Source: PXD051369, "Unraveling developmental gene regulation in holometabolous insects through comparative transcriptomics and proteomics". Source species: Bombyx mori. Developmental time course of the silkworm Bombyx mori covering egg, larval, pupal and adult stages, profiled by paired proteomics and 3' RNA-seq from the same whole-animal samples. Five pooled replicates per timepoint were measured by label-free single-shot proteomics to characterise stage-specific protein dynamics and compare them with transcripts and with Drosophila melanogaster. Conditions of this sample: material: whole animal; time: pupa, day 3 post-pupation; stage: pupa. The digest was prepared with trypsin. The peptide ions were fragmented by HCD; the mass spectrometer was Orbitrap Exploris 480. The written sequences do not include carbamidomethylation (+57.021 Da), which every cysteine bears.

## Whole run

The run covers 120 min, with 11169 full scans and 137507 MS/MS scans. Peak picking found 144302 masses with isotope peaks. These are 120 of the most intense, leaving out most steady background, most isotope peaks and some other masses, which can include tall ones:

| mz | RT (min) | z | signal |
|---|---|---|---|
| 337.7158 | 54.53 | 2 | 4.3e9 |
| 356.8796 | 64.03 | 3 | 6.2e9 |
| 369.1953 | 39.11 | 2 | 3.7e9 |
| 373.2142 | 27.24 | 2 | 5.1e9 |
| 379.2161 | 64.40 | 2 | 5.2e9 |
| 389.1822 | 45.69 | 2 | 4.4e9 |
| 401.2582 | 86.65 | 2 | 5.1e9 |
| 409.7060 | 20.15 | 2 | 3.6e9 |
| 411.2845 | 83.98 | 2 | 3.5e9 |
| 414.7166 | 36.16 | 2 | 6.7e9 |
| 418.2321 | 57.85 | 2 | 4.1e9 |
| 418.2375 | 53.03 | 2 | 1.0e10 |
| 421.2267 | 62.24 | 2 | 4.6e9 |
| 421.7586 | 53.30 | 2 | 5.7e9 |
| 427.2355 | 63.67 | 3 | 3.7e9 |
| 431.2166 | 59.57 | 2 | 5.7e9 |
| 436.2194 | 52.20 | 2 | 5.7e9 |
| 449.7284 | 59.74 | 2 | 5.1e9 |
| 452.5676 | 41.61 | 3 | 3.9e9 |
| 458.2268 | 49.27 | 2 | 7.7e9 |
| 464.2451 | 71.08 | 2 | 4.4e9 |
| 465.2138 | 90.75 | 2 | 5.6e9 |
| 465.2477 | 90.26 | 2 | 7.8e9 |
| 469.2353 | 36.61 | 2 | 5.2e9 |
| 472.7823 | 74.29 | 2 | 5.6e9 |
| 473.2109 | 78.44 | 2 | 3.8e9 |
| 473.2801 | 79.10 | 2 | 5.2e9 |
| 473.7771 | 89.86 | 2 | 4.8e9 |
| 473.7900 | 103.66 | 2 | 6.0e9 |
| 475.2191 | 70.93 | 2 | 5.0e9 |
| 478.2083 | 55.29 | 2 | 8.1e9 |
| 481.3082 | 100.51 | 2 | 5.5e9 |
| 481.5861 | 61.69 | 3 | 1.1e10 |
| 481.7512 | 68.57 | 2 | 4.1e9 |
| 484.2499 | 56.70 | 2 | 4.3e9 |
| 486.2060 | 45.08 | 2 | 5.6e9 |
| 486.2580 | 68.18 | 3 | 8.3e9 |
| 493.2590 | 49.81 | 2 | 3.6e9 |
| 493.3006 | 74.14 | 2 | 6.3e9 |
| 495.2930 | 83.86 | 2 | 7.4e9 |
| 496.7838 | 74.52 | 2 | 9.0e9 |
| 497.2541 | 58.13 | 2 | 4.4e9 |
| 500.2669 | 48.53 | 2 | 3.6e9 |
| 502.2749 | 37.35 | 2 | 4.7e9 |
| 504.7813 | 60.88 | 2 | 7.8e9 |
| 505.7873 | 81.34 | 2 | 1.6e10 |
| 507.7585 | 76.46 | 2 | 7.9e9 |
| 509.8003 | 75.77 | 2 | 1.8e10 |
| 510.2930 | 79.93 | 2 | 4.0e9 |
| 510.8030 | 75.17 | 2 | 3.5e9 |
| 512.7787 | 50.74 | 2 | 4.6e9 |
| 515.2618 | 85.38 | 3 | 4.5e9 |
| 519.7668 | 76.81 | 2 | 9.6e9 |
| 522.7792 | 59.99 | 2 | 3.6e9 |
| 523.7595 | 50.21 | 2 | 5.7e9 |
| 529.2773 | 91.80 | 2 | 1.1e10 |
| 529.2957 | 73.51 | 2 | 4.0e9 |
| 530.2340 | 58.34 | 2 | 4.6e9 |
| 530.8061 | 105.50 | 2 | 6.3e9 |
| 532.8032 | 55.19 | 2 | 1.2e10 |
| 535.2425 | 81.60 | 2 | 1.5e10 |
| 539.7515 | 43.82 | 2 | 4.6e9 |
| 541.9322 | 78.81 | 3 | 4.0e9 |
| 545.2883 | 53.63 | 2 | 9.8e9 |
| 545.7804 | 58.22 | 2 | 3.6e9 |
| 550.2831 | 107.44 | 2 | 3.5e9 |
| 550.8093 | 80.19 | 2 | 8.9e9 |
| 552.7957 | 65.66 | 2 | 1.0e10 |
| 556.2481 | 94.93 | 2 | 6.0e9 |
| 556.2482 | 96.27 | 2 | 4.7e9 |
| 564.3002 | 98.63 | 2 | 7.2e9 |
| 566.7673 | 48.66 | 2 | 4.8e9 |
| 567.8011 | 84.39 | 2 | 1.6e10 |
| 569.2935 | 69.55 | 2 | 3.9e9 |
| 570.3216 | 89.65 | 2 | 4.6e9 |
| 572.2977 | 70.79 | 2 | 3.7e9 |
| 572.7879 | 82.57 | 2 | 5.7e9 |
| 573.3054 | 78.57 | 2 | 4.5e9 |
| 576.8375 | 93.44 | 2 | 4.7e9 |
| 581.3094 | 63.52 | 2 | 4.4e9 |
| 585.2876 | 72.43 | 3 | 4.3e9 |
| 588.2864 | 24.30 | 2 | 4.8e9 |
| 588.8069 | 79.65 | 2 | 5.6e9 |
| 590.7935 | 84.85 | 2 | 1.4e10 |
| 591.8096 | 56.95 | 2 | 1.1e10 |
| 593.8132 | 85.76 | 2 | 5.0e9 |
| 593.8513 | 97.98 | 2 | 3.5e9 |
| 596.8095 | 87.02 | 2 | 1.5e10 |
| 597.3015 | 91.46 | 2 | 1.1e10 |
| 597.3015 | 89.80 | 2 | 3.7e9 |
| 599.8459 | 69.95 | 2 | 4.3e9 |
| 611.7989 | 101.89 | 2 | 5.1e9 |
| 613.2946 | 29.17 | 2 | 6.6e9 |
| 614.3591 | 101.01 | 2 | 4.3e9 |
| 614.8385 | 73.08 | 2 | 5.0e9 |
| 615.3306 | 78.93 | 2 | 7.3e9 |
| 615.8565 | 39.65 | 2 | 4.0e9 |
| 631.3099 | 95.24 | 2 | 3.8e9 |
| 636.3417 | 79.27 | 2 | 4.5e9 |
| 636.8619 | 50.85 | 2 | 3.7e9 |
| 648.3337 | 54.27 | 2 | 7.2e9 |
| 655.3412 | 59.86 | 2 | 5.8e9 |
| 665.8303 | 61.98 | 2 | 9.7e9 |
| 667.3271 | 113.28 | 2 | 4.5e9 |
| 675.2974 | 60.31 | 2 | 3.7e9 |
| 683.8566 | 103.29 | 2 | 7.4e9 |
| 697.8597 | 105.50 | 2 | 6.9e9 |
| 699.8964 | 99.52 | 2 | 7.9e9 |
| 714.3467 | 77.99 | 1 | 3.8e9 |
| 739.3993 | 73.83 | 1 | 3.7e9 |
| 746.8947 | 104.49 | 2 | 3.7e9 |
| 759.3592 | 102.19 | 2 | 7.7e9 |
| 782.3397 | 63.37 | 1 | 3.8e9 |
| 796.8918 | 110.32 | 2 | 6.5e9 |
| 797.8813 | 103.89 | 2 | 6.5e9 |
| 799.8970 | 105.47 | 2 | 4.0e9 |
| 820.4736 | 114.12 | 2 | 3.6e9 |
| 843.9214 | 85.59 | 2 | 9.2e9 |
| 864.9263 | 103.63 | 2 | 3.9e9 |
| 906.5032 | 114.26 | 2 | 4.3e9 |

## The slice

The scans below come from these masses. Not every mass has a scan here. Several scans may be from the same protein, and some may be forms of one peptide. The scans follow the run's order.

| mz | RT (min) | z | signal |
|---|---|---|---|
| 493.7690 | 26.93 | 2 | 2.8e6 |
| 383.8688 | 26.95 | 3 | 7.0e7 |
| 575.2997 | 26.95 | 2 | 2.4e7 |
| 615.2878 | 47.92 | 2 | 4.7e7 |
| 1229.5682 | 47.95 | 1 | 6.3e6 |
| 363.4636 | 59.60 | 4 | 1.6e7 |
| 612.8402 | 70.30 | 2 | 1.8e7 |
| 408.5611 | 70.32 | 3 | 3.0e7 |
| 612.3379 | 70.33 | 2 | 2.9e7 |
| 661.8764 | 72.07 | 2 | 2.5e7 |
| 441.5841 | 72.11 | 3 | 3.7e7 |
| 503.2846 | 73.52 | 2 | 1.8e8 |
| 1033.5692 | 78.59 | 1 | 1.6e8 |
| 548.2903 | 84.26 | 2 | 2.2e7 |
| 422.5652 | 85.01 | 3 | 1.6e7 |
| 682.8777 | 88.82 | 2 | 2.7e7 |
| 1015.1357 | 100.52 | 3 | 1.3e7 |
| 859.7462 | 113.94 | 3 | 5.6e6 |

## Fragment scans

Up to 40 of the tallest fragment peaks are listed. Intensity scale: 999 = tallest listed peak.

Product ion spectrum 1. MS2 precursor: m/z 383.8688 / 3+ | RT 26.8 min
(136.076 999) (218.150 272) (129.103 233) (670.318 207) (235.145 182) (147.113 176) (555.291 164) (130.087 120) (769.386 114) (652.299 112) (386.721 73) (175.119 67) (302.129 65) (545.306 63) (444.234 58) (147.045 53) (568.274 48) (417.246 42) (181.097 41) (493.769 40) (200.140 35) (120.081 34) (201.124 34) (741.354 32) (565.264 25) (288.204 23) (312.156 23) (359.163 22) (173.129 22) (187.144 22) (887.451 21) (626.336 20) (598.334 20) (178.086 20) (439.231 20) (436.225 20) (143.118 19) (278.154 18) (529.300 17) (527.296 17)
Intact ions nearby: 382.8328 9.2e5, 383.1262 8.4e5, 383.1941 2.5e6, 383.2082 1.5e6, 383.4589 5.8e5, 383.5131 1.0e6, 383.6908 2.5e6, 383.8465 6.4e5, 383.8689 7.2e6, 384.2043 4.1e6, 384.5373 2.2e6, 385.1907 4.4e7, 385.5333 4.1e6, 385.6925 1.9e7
ID: YVDSRPVDAK
Confidence: secure, 99%
From: CHK kinase-like domain-containing protein (101744771, A0A8R2DNN7)
Peaks accounted for: 129.10 is y1-H2O, 130.09 is y1-NH3, 136.08 is Imm-Y, 147.11 is y1, 200.14 is y2-H2O, 201.12 is y2-NH3, 218.15 is y2, 235.15 is a2, 312.16 is internal PVD, 386.72 is y7^2, 444.23 is y8^2, 493.77 is y9^2, 529.30 is y5

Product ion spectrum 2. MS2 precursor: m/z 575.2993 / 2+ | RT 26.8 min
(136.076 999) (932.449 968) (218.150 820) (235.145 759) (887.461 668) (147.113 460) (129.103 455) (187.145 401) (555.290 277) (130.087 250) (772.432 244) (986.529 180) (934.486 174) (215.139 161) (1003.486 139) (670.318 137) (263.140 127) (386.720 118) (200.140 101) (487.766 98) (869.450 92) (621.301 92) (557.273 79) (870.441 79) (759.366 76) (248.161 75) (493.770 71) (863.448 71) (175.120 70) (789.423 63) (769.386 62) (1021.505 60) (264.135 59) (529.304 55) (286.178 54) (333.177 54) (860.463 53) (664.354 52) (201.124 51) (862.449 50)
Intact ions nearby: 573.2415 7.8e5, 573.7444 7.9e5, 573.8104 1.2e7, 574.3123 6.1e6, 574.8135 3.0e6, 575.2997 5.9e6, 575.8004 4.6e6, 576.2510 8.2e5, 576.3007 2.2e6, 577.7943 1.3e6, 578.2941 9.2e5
The same neutral mass as scan 1, at another charge and at about the same time. Recurring here: scan 1's y1, y2, y5, y7^2 and y9^2.
ID: YVDSRPVDAK
Confidence: secure, 99%
From: CHK kinase-like domain-containing protein (101744771, A0A8R2DNN7)
Peaks accounted for: 129.10 is y1-H2O, 130.09 is y1-NH3, 136.08 is Imm-Y, 147.11 is y1, 200.14 is y2-H2O, 201.12 is y2-NH3, 218.15 is y2, 235.15 is a2, 263.14 is b2, 333.18 is y3, 386.72 is y7^2, 493.77 is y9^2, 529.30 is y5, 621.30 is b5, 772.43 is y7, 869.45 is y8-H2O, 870.44 is y8-NH3, 887.46 is y8, 932.45 is b8, 986.53 is y9, 1003.49 is b9

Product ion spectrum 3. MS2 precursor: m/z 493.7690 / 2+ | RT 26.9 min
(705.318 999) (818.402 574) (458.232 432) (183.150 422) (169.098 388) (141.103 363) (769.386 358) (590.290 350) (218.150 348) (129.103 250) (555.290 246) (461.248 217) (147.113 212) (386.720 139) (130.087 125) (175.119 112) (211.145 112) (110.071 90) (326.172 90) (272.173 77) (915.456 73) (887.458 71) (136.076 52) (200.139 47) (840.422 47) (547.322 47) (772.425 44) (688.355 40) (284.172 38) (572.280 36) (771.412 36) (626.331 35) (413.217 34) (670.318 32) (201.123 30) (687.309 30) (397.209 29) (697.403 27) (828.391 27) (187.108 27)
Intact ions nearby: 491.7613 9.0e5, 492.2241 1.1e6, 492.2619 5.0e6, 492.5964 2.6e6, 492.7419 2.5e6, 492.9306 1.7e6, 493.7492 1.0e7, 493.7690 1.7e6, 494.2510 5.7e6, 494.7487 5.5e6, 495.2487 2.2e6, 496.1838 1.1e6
Compared with scan 2, this peptide measures about 163.06 Da lighter. The two peak together, so the shorter may have broken off the longer in the ion source. The peaks in common include scan 2's y1, y2, y7, y7^2 and y8. Shifted by that mass: that scan's b5 to 458.23 (b4 here), b8 to 769.39 (b7 here), b9 to 840.42 (b8 here).
ID: VDSRPVDAK
Confidence: secure, 98%
From: CHK kinase-like domain-containing protein (101744771, A0A8R2DNN7)
Peaks accounted for: 129.10 is y1-H2O, 130.09 is y1-NH3, 147.11 is y1, 187.11 is a2, 200.14 is y2-H2O, 201.12 is y2-NH3, 218.15 is y2, 386.72 is y7^2, 458.23 is b4, 555.29 is b5, 769.39 is b7, 772.43 is y7, 840.42 is b8, 887.46 is y8

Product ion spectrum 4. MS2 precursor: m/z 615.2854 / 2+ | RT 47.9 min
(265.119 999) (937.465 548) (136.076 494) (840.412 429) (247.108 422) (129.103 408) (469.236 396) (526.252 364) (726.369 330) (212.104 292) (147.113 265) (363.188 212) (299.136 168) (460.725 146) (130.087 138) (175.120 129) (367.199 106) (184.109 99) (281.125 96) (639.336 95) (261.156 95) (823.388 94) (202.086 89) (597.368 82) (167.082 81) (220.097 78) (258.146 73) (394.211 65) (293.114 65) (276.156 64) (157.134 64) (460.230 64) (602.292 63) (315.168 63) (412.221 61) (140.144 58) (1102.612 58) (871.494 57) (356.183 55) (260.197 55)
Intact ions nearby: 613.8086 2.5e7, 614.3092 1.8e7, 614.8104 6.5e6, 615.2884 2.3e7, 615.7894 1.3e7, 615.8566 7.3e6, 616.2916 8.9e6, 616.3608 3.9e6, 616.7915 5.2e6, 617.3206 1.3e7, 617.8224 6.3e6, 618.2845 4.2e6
ID: EYPNSIYSEK
Confidence: probable, 90%
From: CHK kinase-like domain-containing protein (101744771, A0A8R2DNN7)
Peaks accounted for: 129.10 is y1-H2O, 130.09 is y1-NH3, 136.08 is Imm-Y, 147.11 is y1, 184.11 is internal PN-CO, 212.10 is internal PN, 258.15 is y2-H2O, 265.12 is a2, 276.16 is y2, 281.13 is internal PNS-H2O, 293.11 is b2, 299.14 is internal PNS, 315.17 is internal NSI, 363.19 is y3, 412.22 is internal PNSI, 460.23 is y8-H2O^2, 460.73 is y8-NH3^2, 469.24 is y8^2, 526.25 is y4, 639.34 is y5, 726.37 is y6, 823.39 is y7-NH3, 840.41 is y7, 937.47 is y8

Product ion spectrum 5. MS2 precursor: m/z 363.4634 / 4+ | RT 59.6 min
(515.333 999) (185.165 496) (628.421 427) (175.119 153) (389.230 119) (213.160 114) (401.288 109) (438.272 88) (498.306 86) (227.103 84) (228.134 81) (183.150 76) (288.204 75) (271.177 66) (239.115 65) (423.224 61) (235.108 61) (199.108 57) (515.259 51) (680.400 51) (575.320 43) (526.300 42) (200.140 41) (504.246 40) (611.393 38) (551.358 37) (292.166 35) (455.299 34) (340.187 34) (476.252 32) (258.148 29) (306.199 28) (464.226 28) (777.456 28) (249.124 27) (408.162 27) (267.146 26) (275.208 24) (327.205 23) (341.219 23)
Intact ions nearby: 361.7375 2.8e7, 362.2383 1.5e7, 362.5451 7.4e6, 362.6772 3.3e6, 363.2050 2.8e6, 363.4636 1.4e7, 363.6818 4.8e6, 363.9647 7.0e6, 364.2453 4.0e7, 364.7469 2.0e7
ID: VKEFAVPEIYKK
Confidence: probable, 90%
From: CHK kinase-like domain-containing protein (101744771, A0A8R2DNN7)
Peaks accounted for: 275.21 is y2, 340.19 is b3-NH3, 389.23 is y6^2, 438.27 is y3, 551.36 is y4, 575.32 is b5, 680.40 is y5, 777.46 is y6

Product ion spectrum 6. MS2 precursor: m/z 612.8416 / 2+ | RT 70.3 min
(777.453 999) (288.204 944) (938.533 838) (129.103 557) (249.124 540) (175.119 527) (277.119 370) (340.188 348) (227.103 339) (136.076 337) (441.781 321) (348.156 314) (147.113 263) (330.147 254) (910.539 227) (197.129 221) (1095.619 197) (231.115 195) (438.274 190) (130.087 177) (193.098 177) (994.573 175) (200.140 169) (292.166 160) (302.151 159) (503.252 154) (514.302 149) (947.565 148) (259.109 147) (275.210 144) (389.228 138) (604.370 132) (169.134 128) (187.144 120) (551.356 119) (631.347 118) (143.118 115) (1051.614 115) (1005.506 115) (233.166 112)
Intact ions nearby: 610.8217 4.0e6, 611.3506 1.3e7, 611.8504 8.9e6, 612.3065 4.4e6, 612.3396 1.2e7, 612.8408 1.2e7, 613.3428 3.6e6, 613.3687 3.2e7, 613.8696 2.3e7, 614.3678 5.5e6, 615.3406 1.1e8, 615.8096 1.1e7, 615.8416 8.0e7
ID: EFAVPEIYKK with an M+1 precursor
Confidence: secure, 99%
From: CHK kinase-like domain-containing protein (101744771, A0A8R2DNN7)
Peaks accounted for: 129.10 is y1-H2O, 130.09 is y1-NH3, 136.08 is Imm-Y, 147.11 is y1, 249.12 is a2, 259.11 is b2-H2O, 275.21 is y2, 277.12 is b2, 330.15 is b3-H2O, 340.19 is internal PEI, 348.16 is b3, 389.23 is y6^2, 438.27 is y3, 503.25 is internal PEIY, 551.36 is y4, 631.35 is internal PEIYK, 777.45 is y6, 947.57 is y8

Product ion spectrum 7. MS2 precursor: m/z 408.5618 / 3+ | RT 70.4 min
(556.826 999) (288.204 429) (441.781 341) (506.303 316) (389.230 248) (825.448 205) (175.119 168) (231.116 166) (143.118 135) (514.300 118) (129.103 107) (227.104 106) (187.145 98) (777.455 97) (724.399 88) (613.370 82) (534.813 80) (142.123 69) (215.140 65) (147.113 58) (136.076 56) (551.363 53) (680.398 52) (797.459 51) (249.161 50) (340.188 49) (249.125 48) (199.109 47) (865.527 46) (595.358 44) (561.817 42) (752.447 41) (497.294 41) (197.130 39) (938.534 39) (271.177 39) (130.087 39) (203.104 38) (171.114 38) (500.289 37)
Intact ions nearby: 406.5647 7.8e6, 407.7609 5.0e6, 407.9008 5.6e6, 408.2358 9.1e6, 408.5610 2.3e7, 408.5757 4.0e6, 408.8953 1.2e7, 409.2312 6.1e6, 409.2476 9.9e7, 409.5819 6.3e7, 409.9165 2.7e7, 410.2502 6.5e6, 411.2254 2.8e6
Compared with scan 5, the neutral mass is about 227.16 Da lighter. The peaks in common include scan 5's y4, y5, y6 and y6^2.
ID: EFAVPEIYKK
Confidence: probable, 90%
From: CHK kinase-like domain-containing protein (101744771, A0A8R2DNN7)
Peaks accounted for: 129.10 is y1-H2O, 130.09 is y1-NH3, 136.08 is Imm-Y, 147.11 is y1, 249.13 is a2, 389.23 is y6^2, 551.36 is y4, 680.40 is y5, 777.46 is y6

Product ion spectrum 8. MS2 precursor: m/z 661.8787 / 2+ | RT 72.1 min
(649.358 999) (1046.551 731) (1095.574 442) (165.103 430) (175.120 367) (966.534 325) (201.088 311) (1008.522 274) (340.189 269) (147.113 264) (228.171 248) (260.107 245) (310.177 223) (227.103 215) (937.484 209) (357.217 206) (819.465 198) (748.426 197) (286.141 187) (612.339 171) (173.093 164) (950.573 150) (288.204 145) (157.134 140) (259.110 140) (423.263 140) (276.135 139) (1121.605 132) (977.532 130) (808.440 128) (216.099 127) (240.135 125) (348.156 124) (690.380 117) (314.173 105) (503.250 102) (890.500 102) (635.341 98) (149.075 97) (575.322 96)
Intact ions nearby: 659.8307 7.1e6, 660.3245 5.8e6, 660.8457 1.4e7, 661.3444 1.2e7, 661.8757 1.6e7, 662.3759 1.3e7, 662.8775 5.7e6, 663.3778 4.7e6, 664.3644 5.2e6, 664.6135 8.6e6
ID: VKEFAVPEIYK
Confidence: probable, 90%
From: CHK kinase-like domain-containing protein (101744771, A0A8R2DNN7)
Peaks accounted for: 147.11 is y1, 227.10 is internal PE, 228.17 is b2, 310.18 is y2, 340.19 is b3-NH3, 348.16 is internal EFA, 357.22 is b3, 423.26 is y3, 503.25 is internal PEIY, 575.32 is b5, 612.34 is y10^2, 649.36 is y5, 748.43 is y6, 819.47 is y7, 966.53 is y8, 1095.57 is y9

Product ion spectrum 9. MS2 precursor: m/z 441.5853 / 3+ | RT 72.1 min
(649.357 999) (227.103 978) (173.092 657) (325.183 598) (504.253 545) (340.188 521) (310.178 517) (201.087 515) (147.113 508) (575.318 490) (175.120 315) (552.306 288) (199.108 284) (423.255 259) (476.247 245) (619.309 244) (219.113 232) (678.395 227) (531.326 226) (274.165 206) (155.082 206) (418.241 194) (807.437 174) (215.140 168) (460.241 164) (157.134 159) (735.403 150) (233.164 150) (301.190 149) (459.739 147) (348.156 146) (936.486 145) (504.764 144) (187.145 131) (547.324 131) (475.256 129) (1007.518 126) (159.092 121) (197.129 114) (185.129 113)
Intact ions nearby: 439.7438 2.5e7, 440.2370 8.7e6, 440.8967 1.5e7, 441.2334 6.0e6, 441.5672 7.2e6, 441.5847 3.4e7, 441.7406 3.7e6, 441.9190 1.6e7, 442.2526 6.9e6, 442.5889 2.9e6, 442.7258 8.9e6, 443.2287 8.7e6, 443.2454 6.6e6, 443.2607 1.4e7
The same neutral mass as scan 8, in a different charge state and at about the same time. Shared peaks include scan 8's b5, y1, y2, y3 and y5.
ID: VKEFAVPEIYK
Confidence: secure, 99%
From: CHK kinase-like domain-containing protein (101744771, A0A8R2DNN7)
Peaks accounted for: 147.11 is y1, 310.18 is y2, 325.18 is y5^2, 340.19 is b3-NH3, 348.16 is internal EFA, 423.26 is y3, 475.26 is y8-NH3^2, 547.32 is a5, 552.31 is y4, 575.32 is b5, 649.36 is y5
Another precursor seems to contribute: AELAEEFLKDR [z=3] - 175.12 is y1, 201.09 is b2, 418.24 is y3, 531.33 is y4, 678.40 is y5, 807.44 is y6, 936.49 is y7, 1007.52 is y8

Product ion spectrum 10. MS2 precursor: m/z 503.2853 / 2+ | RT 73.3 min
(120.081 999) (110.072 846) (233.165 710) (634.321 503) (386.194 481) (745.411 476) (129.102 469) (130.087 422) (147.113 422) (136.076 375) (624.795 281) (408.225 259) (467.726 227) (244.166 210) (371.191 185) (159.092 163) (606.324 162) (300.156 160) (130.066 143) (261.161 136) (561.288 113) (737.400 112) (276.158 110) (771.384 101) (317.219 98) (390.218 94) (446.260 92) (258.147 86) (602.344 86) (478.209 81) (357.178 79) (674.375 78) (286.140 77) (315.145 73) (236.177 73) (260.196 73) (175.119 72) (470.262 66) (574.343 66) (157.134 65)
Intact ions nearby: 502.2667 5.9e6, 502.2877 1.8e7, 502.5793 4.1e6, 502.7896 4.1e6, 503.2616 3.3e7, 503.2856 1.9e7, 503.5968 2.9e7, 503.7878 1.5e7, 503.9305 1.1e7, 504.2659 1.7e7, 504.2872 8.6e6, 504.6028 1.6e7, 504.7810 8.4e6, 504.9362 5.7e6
ID: FIAIDAVEK
Confidence: secure, 99%
From: CHK kinase-like domain-containing protein (101744771, A0A8R2DNN7)
Peaks accounted for: 120.08 is Imm-F, 129.10 is y1-H2O, 130.09 is y1-NH3, 147.11 is y1, 233.17 is a2, 258.15 is y2-H2O, 261.16 is b2, 276.16 is y2, 286.14 is internal DAV, 300.16 is internal AID, 371.19 is internal AIDA, 446.26 is y4, 561.29 is y5, 674.38 is y6, 745.41 is y7

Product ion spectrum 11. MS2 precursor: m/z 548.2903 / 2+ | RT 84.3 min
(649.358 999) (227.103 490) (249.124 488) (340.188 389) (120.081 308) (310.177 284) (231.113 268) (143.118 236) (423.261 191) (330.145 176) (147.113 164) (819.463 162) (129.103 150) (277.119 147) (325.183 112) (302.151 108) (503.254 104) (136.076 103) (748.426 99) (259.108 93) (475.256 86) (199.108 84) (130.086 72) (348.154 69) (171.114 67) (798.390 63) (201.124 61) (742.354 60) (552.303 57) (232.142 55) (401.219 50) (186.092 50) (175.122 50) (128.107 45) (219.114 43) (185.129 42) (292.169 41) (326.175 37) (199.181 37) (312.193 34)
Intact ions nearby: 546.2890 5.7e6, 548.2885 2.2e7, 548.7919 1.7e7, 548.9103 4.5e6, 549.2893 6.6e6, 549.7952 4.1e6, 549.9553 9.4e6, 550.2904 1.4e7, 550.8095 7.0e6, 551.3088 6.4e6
Against scan 7, this peptide measures about 128.10 Da lighter. Shared peaks include scan 7's y1. Moved by the same mass, divided by the ion's charge: scan 7's y4 to 423.26 (y3 here), y5 to 552.30 (y4 here), y6 to 649.36 (y5 here), y6^2 to 325.18 (y5^2 here).
ID: EFAVPEIYK
Confidence: secure, 99%
From: CHK kinase-like domain-containing protein (101744771, A0A8R2DNN7)
Peaks accounted for: 120.08 is Imm-F, 129.10 is y1-H2O, 130.09 is y1-NH3, 136.08 is Imm-Y, 143.12 is internal AV-CO, 147.11 is y1, 171.11 is internal AV, 199.11 is internal PE-CO, 219.11 is internal FA, 227.10 is internal PE, 249.12 is a2, 259.11 is b2-H2O, 277.12 is b2, 310.18 is y2, 325.18 is y5^2, 326.18 is internal VPE, 330.15 is b3-H2O, 340.19 is internal PEI, 348.15 is b3, 423.26 is y3, 475.26 is y8-NH3^2, 503.25 is internal PEIY, 552.30 is y4, 649.36 is y5, 748.43 is y6, 819.46 is y7

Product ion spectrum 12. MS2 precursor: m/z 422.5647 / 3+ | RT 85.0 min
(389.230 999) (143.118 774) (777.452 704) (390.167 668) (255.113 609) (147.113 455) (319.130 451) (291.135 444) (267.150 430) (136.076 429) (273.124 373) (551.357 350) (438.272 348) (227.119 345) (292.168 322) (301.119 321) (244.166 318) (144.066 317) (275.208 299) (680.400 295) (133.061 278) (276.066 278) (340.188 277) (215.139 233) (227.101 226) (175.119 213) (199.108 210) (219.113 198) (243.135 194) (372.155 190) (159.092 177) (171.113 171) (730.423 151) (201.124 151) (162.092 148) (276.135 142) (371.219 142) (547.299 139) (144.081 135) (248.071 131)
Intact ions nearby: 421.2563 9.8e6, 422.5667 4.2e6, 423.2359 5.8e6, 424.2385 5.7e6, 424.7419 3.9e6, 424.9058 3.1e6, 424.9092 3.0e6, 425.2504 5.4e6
Relative to scan 7, this peptide measures about 42.01 Da heavier. Recurring here: scan 7's y1, y4, y5, y6 and y6^2.
ID: [Acetyl]-EFAVPEIYKK
Confidence: favoured, 80%
From: CHK kinase-like domain-containing protein (101744771, A0A8R2DNN7), if the peptide is right
Peaks accounted for: 136.08 is Imm-Y, 143.12 is internal AV-CO, 144.07 is a1, 147.11 is y1, 171.11 is internal AV, 199.11 is internal PE-CO, 215.14 is internal EI-CO, 219.11 is internal FA, 227.10 is internal PE, 243.14 is internal EI, 275.21 is y2, 291.14 is a2, 292.17 is internal YK, 301.12 is b2-H2O, 319.13 is b2, 340.19 is internal PEI, 372.16 is b3-H2O, 389.23 is y6^2, 390.17 is b3, 438.27 is y3, 551.36 is y4, 680.40 is y5, 777.45 is y6

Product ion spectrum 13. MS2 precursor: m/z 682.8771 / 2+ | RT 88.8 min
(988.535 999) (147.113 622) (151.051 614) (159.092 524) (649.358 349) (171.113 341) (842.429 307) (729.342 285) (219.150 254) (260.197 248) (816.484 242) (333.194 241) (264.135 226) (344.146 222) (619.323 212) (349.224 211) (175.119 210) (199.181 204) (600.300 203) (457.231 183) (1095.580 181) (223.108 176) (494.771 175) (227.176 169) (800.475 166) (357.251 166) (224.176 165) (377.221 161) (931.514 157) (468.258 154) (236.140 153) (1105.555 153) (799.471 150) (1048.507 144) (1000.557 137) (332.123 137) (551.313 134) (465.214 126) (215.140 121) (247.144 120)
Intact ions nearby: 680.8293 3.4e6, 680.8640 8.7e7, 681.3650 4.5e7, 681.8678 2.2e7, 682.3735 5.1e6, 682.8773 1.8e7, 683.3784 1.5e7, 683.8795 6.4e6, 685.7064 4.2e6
ID: no confident match

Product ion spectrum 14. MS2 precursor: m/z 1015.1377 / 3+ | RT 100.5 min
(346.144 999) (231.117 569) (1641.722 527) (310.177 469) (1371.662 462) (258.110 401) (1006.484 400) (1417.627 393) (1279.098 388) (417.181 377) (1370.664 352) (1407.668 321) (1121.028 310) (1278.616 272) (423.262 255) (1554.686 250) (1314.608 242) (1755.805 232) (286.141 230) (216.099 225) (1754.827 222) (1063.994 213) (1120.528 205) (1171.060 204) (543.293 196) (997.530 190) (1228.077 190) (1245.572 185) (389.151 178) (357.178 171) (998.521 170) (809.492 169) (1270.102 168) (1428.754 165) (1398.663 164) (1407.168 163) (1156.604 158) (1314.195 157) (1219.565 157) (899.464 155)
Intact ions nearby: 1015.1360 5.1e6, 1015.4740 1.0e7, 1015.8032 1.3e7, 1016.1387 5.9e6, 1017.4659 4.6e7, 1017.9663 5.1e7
ID: MVDAATNTLDTGVISHGDCWTNNFLYK
Confidence: secure, 99%
From: CHK kinase-like domain-containing protein (101744771, A0A8R2DNN7)
Peaks accounted for: 216.10 is internal TN, 231.12 is b2, 258.11 is internal DAA, 286.14 is internal VDA, 310.18 is y2, 346.14 is b3, 357.18 is internal VDAA, 417.18 is b4, 423.26 is y3, 899.46 is y7, 1006.48 is y17^2, 1063.99 is y18^2, 1120.53 is y19^2, 1121.03 is y19^2 M+1, 1171.06 is y20^2, 1219.57 is y21-NH3^2, 1228.08 is y21^2, 1245.57 is y9, 1270.10 is y22-NH3^2, 1278.62 is y22^2, 1407.17 is y25^2, 1407.67 is y25^2 M+1, 1417.63 is y11, 1554.69 is y12, 1641.72 is y13, 1754.83 is y14

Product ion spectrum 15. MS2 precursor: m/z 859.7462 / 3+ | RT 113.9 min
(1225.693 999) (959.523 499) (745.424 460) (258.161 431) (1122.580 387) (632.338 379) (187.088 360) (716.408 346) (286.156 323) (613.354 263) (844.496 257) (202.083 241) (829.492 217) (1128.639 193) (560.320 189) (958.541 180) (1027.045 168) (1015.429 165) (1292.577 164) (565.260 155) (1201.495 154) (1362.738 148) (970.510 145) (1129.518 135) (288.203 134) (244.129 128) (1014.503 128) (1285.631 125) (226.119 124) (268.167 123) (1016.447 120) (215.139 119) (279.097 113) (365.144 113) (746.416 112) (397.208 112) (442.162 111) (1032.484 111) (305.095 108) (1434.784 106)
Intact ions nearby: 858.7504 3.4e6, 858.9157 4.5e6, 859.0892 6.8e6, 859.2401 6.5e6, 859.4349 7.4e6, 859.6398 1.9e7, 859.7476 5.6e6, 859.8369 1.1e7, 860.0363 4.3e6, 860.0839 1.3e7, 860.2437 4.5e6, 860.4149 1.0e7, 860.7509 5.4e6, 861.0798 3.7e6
ID: DKHYDELIDYYYDVLSQEIR
Confidence: secure, 99%
From: CHK kinase-like domain-containing protein (101744771, A0A8R2DNN7)
Peaks accounted for: 226.12 is b2-H2O, 244.13 is b2, 288.20 is y2, 442.16 is internal DYY, 565.26 is b9^2, 632.34 is y5, 745.42 is y6, 844.50 is y7, 959.52 is y8, 1014.50 is b8, 1122.58 is y9, 1129.52 is b9, 1285.63 is y10, 1292.58 is b10

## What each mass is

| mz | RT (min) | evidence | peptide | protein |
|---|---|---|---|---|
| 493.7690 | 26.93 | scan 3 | VDSRPVDAK | CHK kinase-like domain-containing protein (A0A8R2DNN7) |
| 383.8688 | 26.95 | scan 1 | YVDSRPVDAK | CHK kinase-like domain-containing protein (A0A8R2DNN7) |
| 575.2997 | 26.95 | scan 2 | YVDSRPVDAK | CHK kinase-like domain-containing protein (A0A8R2DNN7) |
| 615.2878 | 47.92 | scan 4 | EYPNSIYSEK | CHK kinase-like domain-containing protein (A0A8R2DNN7) |
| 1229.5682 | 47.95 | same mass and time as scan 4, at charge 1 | EYPNSIYSEK | CHK kinase-like domain-containing protein (A0A8R2DNN7) |
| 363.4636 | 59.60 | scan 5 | VKEFAVPEIYKK | CHK kinase-like domain-containing protein (A0A8R2DNN7) |
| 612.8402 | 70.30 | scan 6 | EFAVPEIYKK with an M+1 precursor | CHK kinase-like domain-containing protein (A0A8R2DNN7) |
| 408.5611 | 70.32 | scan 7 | EFAVPEIYKK | CHK kinase-like domain-containing protein (A0A8R2DNN7) |
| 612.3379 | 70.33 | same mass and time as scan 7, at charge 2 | EFAVPEIYKK | CHK kinase-like domain-containing protein (A0A8R2DNN7) |
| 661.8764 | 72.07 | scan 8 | VKEFAVPEIYK | CHK kinase-like domain-containing protein (A0A8R2DNN7) |
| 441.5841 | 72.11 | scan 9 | VKEFAVPEIYK | CHK kinase-like domain-containing protein (A0A8R2DNN7) |
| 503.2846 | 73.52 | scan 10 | FIAIDAVEK | CHK kinase-like domain-containing protein (A0A8R2DNN7) |
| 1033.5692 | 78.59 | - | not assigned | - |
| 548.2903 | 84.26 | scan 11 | EFAVPEIYK | CHK kinase-like domain-containing protein (A0A8R2DNN7) |
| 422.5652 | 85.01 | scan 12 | [Acetyl]-EFAVPEIYKK (uncertain) | CHK kinase-like domain-containing protein (A0A8R2DNN7), if the peptide is right |
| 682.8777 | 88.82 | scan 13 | not assigned | - |
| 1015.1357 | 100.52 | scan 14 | MVDAATNTLDTGVISHGDCWTNNFLYK | CHK kinase-like domain-containing protein (A0A8R2DNN7) |
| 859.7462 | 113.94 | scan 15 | DKHYDELIDYYYDVLSQEIR | CHK kinase-like domain-containing protein (A0A8R2DNN7) |

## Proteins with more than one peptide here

- Scans 1, 2, 3, 4, 5, 6, 7, 8, 9, 10, 11, 14 and 15: 10 peptides of CHK kinase-like domain-containing protein (101744771, A0A8R2DNN7). These scans cover residues 225-292 and 322-341 of its 429 residues. Scan 12 may belong here too.